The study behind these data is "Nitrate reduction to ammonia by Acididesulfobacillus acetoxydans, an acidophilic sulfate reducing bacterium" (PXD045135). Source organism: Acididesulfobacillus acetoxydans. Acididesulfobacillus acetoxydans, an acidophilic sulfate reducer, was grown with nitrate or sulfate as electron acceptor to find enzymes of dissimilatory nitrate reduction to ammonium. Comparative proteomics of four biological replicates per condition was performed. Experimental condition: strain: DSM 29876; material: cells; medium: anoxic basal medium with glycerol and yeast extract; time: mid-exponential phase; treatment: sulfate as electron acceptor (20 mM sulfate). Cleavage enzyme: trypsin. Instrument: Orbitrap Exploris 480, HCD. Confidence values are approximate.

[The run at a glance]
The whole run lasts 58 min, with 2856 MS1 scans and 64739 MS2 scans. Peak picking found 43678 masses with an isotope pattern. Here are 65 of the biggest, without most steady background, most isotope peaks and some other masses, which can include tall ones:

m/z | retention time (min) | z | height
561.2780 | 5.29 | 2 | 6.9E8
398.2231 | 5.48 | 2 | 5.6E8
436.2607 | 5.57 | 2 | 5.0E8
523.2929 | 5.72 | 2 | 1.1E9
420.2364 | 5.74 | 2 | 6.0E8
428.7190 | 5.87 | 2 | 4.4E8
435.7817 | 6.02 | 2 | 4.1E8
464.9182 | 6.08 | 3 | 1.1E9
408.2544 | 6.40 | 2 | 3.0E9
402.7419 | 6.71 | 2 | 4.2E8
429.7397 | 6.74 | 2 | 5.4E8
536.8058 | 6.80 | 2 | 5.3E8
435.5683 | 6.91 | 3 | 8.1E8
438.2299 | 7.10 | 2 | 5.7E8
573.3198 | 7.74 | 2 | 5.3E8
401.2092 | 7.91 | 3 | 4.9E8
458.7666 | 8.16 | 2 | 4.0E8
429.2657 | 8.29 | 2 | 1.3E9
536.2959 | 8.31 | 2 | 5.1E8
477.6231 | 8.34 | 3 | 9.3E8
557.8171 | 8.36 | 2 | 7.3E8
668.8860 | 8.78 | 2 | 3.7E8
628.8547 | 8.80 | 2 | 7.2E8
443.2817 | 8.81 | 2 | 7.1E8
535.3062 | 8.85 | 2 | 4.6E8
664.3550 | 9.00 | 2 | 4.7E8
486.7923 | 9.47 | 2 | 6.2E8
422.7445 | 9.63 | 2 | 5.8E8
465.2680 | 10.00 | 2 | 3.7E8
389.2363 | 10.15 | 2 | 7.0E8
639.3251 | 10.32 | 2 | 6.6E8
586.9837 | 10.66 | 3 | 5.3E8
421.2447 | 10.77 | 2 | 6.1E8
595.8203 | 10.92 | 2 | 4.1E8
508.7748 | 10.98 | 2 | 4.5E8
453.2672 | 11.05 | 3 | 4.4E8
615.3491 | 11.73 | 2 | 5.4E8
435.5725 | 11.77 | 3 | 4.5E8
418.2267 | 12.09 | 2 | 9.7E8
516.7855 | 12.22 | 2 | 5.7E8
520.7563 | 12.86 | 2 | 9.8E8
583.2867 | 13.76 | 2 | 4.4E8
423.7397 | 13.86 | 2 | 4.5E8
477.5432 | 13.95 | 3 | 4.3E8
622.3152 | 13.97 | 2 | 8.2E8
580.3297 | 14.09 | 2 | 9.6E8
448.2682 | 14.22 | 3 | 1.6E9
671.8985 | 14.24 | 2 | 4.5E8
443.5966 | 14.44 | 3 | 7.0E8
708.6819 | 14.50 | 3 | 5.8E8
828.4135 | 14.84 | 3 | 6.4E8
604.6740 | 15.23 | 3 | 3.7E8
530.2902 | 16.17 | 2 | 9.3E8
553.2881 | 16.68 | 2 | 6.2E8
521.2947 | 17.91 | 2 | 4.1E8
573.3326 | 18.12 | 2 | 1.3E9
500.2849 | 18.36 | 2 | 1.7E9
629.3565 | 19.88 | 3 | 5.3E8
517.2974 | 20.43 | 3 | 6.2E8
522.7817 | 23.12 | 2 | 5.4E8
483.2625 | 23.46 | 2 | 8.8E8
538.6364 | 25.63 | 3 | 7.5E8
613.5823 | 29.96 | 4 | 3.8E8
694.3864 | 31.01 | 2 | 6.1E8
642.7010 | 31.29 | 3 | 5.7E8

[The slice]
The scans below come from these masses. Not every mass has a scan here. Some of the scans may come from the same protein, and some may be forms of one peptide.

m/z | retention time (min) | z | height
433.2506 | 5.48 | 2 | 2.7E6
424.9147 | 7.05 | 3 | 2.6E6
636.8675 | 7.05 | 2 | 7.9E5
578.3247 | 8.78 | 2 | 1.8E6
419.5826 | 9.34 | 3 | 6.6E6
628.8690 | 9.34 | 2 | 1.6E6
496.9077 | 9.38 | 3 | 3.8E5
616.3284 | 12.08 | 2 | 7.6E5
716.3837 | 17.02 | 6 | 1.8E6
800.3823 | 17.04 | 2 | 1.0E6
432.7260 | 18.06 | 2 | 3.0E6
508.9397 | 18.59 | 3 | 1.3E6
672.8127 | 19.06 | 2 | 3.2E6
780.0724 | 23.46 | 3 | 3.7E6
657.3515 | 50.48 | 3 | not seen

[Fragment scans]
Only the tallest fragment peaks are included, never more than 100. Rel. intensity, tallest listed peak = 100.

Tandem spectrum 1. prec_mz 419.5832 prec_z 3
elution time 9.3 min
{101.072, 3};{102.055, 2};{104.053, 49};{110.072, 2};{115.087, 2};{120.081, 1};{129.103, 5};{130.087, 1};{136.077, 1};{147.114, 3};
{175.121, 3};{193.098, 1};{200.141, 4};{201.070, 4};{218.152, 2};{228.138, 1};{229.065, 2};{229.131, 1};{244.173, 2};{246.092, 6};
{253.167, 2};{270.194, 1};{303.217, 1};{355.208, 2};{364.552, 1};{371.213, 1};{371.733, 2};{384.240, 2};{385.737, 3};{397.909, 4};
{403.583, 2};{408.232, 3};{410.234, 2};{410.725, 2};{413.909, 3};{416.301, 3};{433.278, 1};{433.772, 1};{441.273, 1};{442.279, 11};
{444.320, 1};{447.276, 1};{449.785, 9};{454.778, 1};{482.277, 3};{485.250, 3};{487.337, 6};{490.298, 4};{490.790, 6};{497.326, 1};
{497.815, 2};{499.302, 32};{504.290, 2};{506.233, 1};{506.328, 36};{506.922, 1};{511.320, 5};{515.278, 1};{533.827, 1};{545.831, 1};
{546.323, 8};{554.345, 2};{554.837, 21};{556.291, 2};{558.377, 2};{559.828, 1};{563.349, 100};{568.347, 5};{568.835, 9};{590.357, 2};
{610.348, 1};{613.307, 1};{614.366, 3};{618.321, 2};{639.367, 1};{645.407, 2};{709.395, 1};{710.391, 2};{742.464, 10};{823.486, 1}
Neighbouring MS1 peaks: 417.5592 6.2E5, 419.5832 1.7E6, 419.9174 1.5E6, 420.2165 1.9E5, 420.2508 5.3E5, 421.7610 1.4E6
Best hit: MNIRPSAAIRK (confident)
Matched peaks:
147.114	y1
303.217	y2
416.301	y3
487.337	y4
244.173	y4^2
558.377	y5
645.407	y6
742.464	y7
371.733	y7^2
449.785	y8^2
506.328	y9^2
563.349	y10^2
246.092	b2
515.278	b4
129.103	y1-H2O
130.087	y1-NH3
200.141	y3-NH3^2
441.273	y8-NH3^2
497.326	y9-H2O^2
497.815	y9-NH3^2
554.345	y10-H2O^2
554.837	y10-NH3^2
229.065	b2-NH3
413.909	prec-NH3^3
270.194	internal-IR
384.240	internal-NIR
104.053	M immonium

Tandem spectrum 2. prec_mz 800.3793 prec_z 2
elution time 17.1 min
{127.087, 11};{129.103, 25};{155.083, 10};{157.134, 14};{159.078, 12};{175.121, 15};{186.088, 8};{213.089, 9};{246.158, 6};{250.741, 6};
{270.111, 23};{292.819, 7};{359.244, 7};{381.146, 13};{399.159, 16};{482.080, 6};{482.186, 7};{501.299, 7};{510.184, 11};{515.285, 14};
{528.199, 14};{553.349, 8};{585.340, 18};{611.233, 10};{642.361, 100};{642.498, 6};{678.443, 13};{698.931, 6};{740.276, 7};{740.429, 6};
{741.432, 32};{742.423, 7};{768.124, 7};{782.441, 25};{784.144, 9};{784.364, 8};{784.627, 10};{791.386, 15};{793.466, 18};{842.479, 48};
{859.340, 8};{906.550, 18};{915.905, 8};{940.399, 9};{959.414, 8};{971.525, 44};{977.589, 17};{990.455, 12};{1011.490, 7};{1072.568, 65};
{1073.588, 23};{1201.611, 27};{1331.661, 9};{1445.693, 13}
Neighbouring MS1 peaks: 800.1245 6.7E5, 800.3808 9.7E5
Best hit: GPDEETETVGPEIAR (confident)
Matched peaks:
175.121	y1
246.158	y2
359.244	y3
585.340	y5
642.361	y6
741.432	y7
842.479	y8
971.525	y9
1072.568	y10
1201.611	y11
1445.693	y13
155.083	b2
270.111	b3
399.159	b4
528.199	b5
859.340	b8
381.146	b4-H2O
510.184	b5-H2O
611.233	b6-H2O
740.276	b7-H2O
940.399	b9-H2O
127.087	a2
791.386	prec-H2O^2
213.089	internal-PD

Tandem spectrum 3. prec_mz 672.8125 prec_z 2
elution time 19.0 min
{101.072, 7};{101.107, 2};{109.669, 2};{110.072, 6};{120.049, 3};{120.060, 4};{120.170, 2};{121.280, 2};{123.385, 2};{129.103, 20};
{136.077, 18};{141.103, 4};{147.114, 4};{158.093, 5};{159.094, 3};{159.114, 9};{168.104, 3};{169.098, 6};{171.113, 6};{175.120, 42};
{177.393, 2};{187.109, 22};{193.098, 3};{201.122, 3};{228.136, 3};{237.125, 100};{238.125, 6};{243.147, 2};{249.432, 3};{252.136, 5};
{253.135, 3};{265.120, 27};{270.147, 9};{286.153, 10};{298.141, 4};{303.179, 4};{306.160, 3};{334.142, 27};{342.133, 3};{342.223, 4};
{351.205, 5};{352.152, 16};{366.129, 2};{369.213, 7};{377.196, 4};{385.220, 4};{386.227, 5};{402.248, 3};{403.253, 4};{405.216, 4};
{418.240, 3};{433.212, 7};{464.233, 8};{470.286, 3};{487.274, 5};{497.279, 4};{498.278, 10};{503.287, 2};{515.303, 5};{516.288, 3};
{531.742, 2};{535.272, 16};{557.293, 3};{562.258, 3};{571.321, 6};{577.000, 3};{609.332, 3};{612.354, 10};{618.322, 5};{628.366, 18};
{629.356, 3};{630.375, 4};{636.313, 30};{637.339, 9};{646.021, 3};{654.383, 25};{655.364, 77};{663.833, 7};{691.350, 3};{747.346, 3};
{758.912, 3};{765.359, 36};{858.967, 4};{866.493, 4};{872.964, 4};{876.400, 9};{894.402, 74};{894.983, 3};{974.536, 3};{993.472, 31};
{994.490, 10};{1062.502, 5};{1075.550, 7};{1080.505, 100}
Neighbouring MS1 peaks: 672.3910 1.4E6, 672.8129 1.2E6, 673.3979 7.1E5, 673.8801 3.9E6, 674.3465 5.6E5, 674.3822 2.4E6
Best hit: TYSVEETASAMR (confident)
Matched peaks:
175.120	y1
306.160	y2
377.196	y3
464.233	y4
535.272	y5
636.313	y6
765.359	y7
894.402	y8
993.472	y9
1080.505	y10
265.120	b2
352.152	b3
158.093	y1-NH3
747.346	y7-H2O
876.400	y8-H2O
1062.502	y10-H2O
334.142	b3-H2O
433.212	b4-H2O
562.258	b5-H2O
237.125	a2
159.114	internal-SV-CO
169.098	internal-SV-H2O
187.109	internal-SV
136.077	Y immonium

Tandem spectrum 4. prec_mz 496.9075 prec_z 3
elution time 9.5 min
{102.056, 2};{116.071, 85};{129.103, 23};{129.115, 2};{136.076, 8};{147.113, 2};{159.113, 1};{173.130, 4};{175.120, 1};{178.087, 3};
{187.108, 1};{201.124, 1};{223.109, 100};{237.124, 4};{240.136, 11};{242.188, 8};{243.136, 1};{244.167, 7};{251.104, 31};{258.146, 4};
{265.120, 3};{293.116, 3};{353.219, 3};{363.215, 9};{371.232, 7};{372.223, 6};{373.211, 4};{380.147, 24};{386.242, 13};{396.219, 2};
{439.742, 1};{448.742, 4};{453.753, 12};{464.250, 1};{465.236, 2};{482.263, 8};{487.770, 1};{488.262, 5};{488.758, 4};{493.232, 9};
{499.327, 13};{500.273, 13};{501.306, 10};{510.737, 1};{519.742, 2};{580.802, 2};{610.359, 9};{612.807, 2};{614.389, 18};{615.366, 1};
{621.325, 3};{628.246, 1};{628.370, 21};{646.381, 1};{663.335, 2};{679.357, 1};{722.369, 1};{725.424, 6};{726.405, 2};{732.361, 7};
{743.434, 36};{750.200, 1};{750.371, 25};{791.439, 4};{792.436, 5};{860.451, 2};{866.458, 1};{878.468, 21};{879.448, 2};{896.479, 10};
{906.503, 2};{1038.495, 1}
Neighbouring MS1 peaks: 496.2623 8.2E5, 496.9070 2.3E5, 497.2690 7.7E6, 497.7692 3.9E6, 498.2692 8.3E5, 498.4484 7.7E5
Compared with scan 3, the neutral mass is about 144.09 Da heavier. Shared peaks include scan 3's b2. Moved by the same mass: scan 3's y5 to 679.357 (y6 here), y8 to 1038.495 (y9 here).
Best hit: TYSVEETASAM(ox)RK (fairly confident)
Matched peaks:
147.113	y1
679.357	y6
1038.495	y9
612.807	y11^2
265.120	b2
129.103	y1-H2O
580.802	y11-CH4SO^2
237.124	a2
102.056	E immonium
129.115	R immonium
136.076	Y immonium
Another precursor seems to contribute: SYELKEKP, 2+, precursor 497.27. Ions: y1 116.071, y2 244.167, b2 251.104, y3 373.211, b3 380.147, b4 493.232, y4 501.306, y5 614.389, b5 621.325, y6 743.434, b6 750.371, b7 878.468, y7 906.503

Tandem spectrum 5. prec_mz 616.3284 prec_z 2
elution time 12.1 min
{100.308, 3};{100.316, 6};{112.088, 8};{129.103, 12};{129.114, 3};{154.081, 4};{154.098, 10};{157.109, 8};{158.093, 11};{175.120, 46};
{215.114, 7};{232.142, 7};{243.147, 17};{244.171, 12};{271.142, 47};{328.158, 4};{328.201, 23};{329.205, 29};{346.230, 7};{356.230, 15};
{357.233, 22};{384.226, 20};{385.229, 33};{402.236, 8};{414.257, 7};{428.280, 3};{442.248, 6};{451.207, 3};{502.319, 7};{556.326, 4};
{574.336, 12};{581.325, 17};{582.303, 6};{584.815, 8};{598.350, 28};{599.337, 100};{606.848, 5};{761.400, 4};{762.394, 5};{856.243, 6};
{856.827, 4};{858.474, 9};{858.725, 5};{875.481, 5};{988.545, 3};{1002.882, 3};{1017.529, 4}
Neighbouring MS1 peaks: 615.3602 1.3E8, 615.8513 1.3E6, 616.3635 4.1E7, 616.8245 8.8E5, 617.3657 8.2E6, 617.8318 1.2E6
Best hit: unidentified

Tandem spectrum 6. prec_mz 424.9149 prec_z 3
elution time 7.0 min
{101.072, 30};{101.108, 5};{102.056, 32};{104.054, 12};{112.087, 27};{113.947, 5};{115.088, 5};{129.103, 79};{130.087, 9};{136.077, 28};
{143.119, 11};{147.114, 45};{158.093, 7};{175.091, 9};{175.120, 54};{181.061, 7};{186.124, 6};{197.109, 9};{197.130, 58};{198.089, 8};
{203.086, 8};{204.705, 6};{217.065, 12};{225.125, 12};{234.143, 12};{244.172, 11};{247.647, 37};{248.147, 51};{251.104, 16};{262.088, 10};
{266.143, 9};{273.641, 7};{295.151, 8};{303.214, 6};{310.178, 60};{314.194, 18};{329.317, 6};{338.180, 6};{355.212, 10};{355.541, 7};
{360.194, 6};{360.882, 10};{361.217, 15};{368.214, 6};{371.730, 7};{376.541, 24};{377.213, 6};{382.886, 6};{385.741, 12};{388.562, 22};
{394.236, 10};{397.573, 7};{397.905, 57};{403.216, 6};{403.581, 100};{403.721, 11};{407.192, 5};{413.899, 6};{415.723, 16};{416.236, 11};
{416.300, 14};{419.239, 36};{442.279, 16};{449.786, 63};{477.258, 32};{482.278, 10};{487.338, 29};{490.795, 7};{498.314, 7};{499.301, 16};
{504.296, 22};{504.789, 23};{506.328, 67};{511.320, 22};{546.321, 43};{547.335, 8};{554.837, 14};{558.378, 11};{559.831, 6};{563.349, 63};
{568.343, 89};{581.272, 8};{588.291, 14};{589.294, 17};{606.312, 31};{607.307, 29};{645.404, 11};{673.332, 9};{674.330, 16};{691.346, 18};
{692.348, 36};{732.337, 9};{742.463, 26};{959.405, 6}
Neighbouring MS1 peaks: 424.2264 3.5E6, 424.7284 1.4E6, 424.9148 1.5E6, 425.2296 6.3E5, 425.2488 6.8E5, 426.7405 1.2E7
Against scan 1, the neutral mass is about 16.00 Da heavier. Recurring here: that scan's y4^2, y5, y6, y7, y7^2, y8^2, y9^2 and y10^2. Shifted by that mass: scan 1's b2 to 262.088.
Best hit: M(ox)NIRPSAAIRK (confident)
Matched peaks:
147.114	y1
303.214	y2
416.300	y3
487.338	y4
244.172	y4^2
558.378	y5
645.404	y6
742.463	y7
371.730	y7^2
449.786	y8^2
506.328	y9^2
563.349	y10^2
262.088	b2
266.143	b4^2
129.103	y1-H2O
130.087	y1-NH3
554.837	y10-NH3^2
198.089	b2-CH4SO
403.581	prec-CH4SO^3
419.239	prec-NH3^3
101.108	K immonium
104.054	M immonium
112.087	R-NH3 immonium

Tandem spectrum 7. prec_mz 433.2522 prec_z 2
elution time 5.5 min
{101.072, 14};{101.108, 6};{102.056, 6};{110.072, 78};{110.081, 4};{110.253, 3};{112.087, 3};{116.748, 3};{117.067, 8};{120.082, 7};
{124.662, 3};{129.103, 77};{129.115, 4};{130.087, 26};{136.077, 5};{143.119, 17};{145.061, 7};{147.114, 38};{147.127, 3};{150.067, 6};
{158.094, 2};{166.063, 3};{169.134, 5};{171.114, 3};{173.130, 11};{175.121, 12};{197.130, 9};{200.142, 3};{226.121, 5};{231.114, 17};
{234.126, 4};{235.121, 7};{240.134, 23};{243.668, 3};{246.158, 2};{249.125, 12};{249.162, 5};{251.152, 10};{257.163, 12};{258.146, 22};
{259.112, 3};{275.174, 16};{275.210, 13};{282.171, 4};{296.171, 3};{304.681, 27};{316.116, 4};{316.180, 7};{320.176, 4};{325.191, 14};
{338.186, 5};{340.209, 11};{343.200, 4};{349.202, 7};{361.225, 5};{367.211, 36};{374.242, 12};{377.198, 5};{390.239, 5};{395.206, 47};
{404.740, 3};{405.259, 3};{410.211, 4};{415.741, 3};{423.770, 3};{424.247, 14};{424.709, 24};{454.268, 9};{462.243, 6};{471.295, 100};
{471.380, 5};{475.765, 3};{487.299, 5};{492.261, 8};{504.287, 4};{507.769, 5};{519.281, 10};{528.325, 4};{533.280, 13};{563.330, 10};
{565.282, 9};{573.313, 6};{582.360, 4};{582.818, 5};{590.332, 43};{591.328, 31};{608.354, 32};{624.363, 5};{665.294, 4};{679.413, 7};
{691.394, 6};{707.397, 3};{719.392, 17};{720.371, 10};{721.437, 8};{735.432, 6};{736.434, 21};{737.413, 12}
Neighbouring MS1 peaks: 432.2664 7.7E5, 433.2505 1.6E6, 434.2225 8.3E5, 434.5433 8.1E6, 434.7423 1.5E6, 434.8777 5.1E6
Best hit: GSLHPVQK (confident)
Matched peaks:
147.114	y1
275.174	y2
374.242	y3
471.295	y4
608.354	y5
304.681	y5^2
721.437	y6
361.225	y6^2
404.740	y7^2
145.061	b2
258.146	b3
395.206	b4
492.261	b5
591.328	b6
296.171	b6^2
719.392	b7
129.103	y1-H2O
130.087	y1-NH3
257.163	y2-H2O
454.268	y4-NH3
240.134	b3-H2O
377.198	b4-H2O
573.313	b6-H2O
117.067	a2
367.211	a4
563.330	a6
691.394	a7
424.247	prec-H2O^2
169.134	internal-PV-CO
197.130	internal-PV
235.121	internal-HP
251.152	internal-LH
320.176	internal-SLH-H2O
325.191	internal-PVQ
338.186	internal-SLH
101.072	Q immonium
101.108	K immonium
110.072	H immonium

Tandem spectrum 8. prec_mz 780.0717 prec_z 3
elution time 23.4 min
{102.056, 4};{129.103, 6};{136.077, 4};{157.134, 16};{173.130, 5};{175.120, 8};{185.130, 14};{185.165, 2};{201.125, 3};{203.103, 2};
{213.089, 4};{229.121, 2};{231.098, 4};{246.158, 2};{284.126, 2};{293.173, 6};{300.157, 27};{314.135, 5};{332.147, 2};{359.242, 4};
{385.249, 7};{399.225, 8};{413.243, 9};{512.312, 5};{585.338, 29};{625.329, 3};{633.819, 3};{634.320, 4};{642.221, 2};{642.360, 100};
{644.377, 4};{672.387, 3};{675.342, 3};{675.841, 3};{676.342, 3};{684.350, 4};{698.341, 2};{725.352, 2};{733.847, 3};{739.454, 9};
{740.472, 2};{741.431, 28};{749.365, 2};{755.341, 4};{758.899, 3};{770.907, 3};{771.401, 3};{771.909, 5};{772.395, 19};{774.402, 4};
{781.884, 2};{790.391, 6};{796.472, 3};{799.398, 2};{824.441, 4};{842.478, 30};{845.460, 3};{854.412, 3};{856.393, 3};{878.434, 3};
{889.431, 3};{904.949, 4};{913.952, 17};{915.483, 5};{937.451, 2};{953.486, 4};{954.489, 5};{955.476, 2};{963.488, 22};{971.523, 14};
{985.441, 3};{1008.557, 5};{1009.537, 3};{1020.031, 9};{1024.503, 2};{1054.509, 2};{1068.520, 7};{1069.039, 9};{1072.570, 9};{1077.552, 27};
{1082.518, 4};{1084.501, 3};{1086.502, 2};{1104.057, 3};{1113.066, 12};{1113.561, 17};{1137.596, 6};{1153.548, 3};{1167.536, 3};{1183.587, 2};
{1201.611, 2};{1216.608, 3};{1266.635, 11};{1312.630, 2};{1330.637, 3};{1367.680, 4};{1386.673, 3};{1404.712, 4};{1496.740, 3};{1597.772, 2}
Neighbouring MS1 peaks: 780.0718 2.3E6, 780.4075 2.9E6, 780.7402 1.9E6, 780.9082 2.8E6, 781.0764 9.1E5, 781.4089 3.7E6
Compared with scan 2, the neutral mass is about 738.45 Da heavier. The peaks in common include that scan's y3, y5, y6, y7, y8, y9, y10 and y11. Shifted by that mass: scan 2's b3 to 1008.557 (b10 here), b4 to 1137.596 (b11 here), b5 to 1266.635 (b12 here), b8 to 1597.772 (b15 here).
Best hit: IADLVARGPDEETETVGPEIAR (confident)
Matched peaks:
175.120	y1
246.158	y2
359.242	y3
585.338	y5
293.173	y5^2
642.360	y6
741.431	y7
842.478	y8
971.523	y9
1072.570	y10
1201.611	y11
878.434	y16^2
913.952	y17^2
963.488	y18^2
1020.031	y19^2
1077.552	y20^2
1113.066	y21^2
185.130	b2
300.157	b3
413.243	b4
512.312	b5
739.454	b7
796.472	b8
1008.557	b10
1137.596	b11
1266.635	b12
633.819	b12^2
1367.680	b13
684.350	b13^2
1496.740	b14
1597.772	b15
799.398	b15^2
625.329	y6-NH3
954.489	y9-NH3
904.949	y17-H2O^2
1069.039	y20-NH3^2
1104.057	y21-H2O^2
675.342	b13-H2O^2
675.841	b13-NH3^2
790.391	b15-H2O^2
157.134	a2
385.249	a4
774.402	prec-NH3^3
173.130	internal-TV-CO
201.125	internal-TV
203.103	internal-ET-CO
213.089	internal-PD
229.121	internal-DL
231.098	internal-ET
284.126	internal-GPE
314.135	internal-TET-H2O
332.147	internal-TET
399.225	internal-ADLV
102.056	E immonium
634.320	b12^2 iso1
676.342	b13-NH3^2 iso1
1113.561	y21^2 iso1

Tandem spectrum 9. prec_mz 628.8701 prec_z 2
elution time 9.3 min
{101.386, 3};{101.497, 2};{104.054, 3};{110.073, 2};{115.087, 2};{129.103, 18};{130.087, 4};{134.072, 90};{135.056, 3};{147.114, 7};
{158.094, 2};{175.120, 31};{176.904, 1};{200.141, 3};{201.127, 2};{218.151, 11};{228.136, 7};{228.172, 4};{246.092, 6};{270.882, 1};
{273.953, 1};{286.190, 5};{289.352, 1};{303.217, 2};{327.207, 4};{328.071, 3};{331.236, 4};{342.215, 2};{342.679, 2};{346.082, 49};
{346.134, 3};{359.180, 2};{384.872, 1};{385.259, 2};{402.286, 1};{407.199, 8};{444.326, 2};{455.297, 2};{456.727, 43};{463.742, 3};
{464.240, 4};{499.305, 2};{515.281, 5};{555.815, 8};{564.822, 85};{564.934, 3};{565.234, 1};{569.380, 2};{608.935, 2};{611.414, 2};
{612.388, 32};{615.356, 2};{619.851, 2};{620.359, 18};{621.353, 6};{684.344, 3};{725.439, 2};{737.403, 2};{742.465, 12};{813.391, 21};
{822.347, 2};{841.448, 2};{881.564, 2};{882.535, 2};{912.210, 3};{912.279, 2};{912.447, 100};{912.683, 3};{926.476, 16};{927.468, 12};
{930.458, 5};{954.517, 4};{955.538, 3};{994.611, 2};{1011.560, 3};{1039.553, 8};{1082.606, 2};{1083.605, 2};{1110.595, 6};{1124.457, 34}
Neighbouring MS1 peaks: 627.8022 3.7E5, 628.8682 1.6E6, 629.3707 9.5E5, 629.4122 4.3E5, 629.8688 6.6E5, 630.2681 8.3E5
The same neutral mass as scan 1, at another charge and at about the same time. Shared peaks include scan 1's b2, b4, y1, y2 and y7.
Best hit: MNIRPSAAIRK (fairly confident)
Matched peaks:
147.114	y1
303.217	y2
742.465	y7
246.092	b2
359.180	b3
515.281	b4
841.448	b8
954.517	b9
555.815	b10^2
129.103	y1-H2O
130.087	y1-NH3
286.190	y2-NH3
725.439	y7-NH3
994.611	y9-NH3
620.359	prec-NH3^2
104.054	M immonium
Another precursor seems to contribute: ARQEAQEIIAK, 2+, precursor 628.86. Ions: y2 218.151, y3 331.236, y4 444.326, b6 684.344, b7 813.391, b8 926.476, b10 1110.595

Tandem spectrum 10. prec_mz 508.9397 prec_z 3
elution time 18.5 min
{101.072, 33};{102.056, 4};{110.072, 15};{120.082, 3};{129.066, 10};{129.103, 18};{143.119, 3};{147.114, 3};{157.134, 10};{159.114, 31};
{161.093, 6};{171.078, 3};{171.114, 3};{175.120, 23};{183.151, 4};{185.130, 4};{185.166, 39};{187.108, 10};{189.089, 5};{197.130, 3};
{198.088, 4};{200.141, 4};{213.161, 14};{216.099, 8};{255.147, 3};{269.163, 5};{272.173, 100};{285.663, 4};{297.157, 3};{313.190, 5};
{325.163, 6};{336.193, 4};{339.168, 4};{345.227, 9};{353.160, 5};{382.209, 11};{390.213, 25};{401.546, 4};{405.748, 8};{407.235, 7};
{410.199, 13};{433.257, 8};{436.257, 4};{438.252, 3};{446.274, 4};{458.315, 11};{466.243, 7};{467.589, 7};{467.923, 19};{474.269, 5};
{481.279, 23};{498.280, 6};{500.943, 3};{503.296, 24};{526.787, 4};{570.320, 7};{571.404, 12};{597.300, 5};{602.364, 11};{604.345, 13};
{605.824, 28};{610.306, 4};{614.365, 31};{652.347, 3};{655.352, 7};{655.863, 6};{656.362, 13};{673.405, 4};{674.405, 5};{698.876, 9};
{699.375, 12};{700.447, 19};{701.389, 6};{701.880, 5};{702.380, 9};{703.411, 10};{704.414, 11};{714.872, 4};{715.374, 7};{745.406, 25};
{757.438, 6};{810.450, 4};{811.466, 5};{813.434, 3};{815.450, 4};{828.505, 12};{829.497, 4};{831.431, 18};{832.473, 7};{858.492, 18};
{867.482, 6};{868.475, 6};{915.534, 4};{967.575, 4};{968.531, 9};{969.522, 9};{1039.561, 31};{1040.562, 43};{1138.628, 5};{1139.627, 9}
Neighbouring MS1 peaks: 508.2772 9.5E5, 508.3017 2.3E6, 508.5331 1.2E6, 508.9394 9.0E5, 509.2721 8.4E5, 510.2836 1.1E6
Best hit: GASVSAGHLMPTQLR (confident)
Matched peaks:
175.120	y1
614.365	y5
745.406	y6
858.492	y7
498.280	y8^2
526.787	y9^2
605.824	y11^2
655.352	y12^2
698.876	y13^2
129.066	b2
216.099	b3
198.088	b3-H2O
297.157	b4-H2O
610.306	b13-H2O^2
101.072	a2
353.160	internal-SAGH
110.072	H immonium
699.375	y13^2 iso1
Another precursor seems to contribute: RYLHEGGYKGGPIVIGSAR, 4+, precursor 508.28. Ions: y4 390.213, b3 433.257, y5 503.296, b4 570.320, y6 602.364

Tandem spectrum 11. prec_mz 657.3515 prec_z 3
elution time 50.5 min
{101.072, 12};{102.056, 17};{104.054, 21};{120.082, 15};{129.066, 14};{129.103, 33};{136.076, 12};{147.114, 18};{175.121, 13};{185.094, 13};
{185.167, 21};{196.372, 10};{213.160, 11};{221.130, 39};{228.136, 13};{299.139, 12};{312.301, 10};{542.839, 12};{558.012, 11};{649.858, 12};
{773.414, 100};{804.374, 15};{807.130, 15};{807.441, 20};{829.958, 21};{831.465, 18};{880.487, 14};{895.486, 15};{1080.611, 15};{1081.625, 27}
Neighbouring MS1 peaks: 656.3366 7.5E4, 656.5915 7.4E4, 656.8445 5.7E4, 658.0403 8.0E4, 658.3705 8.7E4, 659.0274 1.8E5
Best hit: unknown

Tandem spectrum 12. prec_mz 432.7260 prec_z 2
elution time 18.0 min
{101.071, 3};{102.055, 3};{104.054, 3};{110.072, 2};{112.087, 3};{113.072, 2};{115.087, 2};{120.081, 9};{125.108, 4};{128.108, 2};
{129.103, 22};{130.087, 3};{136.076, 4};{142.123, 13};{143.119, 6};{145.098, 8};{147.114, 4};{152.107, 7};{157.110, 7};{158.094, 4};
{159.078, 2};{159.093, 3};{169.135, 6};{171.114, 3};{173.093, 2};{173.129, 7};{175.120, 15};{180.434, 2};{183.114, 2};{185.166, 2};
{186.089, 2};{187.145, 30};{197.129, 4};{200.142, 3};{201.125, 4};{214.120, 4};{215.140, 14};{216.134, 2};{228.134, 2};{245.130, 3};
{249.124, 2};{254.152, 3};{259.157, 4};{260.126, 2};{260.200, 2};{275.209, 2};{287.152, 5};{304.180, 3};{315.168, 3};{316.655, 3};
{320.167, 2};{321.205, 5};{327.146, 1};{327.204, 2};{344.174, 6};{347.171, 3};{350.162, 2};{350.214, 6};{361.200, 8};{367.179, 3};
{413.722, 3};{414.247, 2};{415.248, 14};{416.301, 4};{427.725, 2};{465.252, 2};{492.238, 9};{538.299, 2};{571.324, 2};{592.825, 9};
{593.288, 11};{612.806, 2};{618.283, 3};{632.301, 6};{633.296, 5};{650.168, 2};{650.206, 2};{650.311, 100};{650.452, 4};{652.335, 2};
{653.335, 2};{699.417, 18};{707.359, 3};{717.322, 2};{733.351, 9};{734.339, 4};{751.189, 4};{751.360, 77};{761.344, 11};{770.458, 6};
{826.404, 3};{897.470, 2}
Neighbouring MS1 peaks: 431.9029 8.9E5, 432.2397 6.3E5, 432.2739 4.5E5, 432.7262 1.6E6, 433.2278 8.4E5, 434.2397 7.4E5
Best hit: LTGTMWR (confident)
Matched peaks:
175.120	y1
361.200	y2
492.238	y3
593.288	y4
650.311	y5
751.360	y6
215.140	b2
157.110	y1-H2O
158.094	y1-NH3
344.174	y2-NH3
632.301	y5-H2O
316.655	y5-H2O^2
733.351	y6-H2O
734.339	y6-NH3
367.179	y6-H2O^2
197.129	b2-H2O
254.152	b3-H2O
187.145	a2
159.078	internal-TG
260.126	internal-TGT
104.054	M immonium
112.087	R-NH3 immonium
159.093	W immonium

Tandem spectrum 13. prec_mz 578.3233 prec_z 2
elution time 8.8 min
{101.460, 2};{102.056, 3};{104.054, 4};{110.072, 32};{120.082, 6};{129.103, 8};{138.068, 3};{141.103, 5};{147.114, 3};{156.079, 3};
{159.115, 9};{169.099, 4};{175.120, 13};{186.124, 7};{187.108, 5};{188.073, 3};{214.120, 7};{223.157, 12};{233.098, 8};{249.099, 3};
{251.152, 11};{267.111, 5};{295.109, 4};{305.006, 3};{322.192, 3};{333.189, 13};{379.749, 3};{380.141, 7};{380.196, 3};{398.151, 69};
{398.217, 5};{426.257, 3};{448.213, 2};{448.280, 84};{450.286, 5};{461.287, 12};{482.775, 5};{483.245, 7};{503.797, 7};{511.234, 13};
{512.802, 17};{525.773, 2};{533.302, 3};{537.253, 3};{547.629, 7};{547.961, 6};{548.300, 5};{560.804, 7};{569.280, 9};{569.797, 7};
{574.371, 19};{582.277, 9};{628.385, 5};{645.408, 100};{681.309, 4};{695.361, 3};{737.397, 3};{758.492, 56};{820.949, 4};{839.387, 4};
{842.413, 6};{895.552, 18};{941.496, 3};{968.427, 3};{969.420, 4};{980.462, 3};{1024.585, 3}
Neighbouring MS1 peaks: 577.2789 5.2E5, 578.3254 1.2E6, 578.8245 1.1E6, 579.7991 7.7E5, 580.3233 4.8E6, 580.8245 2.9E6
Best hit: MEHIALKGTR (confident)
Matched peaks:
175.120	y1
333.189	y3
461.287	y4
574.371	y5
645.408	y6
758.492	y7
379.749	y7^2
895.552	y8
448.280	y8^2
1024.585	y9
512.802	y9^2
398.151	b3
511.234	b4
582.277	b5
695.361	b6
628.385	y6-NH3
503.797	y9-H2O^2
380.141	b3-H2O
233.098	a2
483.245	a4
186.124	internal-KG
223.157	internal-HI-CO
249.099	internal-EH-H2O
251.152	internal-HI
267.111	internal-EH
322.192	internal-HIA
380.196	internal-EHI
102.056	E immonium
104.054	M immonium
110.072	H immonium

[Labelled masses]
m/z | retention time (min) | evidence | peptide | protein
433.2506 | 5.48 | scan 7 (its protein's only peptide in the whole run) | GSLHPVQK | 2Fe-2S ferredoxin-type iron-sulfur binding domain protein (A0A8S0X730) (rests on one peptide)
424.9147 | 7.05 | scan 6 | M(ox)NIRPSAAIRK | Antitoxin (A0A8S0WZZ1)
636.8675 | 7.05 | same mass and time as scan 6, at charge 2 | M(ox)NIRPSAAIRK | Antitoxin (A0A8S0WZZ1)
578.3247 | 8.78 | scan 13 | MEHIALKGTR | minC
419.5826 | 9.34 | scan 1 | MNIRPSAAIRK | Antitoxin (A0A8S0WZZ1)
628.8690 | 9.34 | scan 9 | MNIRPSAAIRK | Antitoxin (A0A8S0WZZ1)
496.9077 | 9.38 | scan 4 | TYSVEETASAM(ox)RK | Antitoxin (A0A8S0WZZ1)
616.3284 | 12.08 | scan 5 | no label | -
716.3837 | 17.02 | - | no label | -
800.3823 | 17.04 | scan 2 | GPDEETETVGPEIAR | minC
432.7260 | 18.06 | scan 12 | LTGTMWR | minC
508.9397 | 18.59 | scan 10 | GASVSAGHLMPTQLR | minC
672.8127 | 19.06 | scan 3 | TYSVEETASAMR | Antitoxin (A0A8S0WZZ1)
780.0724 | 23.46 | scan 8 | IADLVARGPDEETETVGPEIAR | minC
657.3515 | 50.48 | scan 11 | no label | -

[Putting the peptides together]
- Scans 1, 3, 4, 6 and 9: 3 peptides of Antitoxin (DEACI_1997, A0A8S0WZZ1). These scans cover residues 2-12 and 71-83 of its 94 residues.
- Scans 2, 8, 10, 12 and 13: 5 peptides of Probable septum site-determining protein MinC (minC, A0A8S0WKK3). These scans cover residues 4-13, 167-203 and 214-220 of its 224 residues.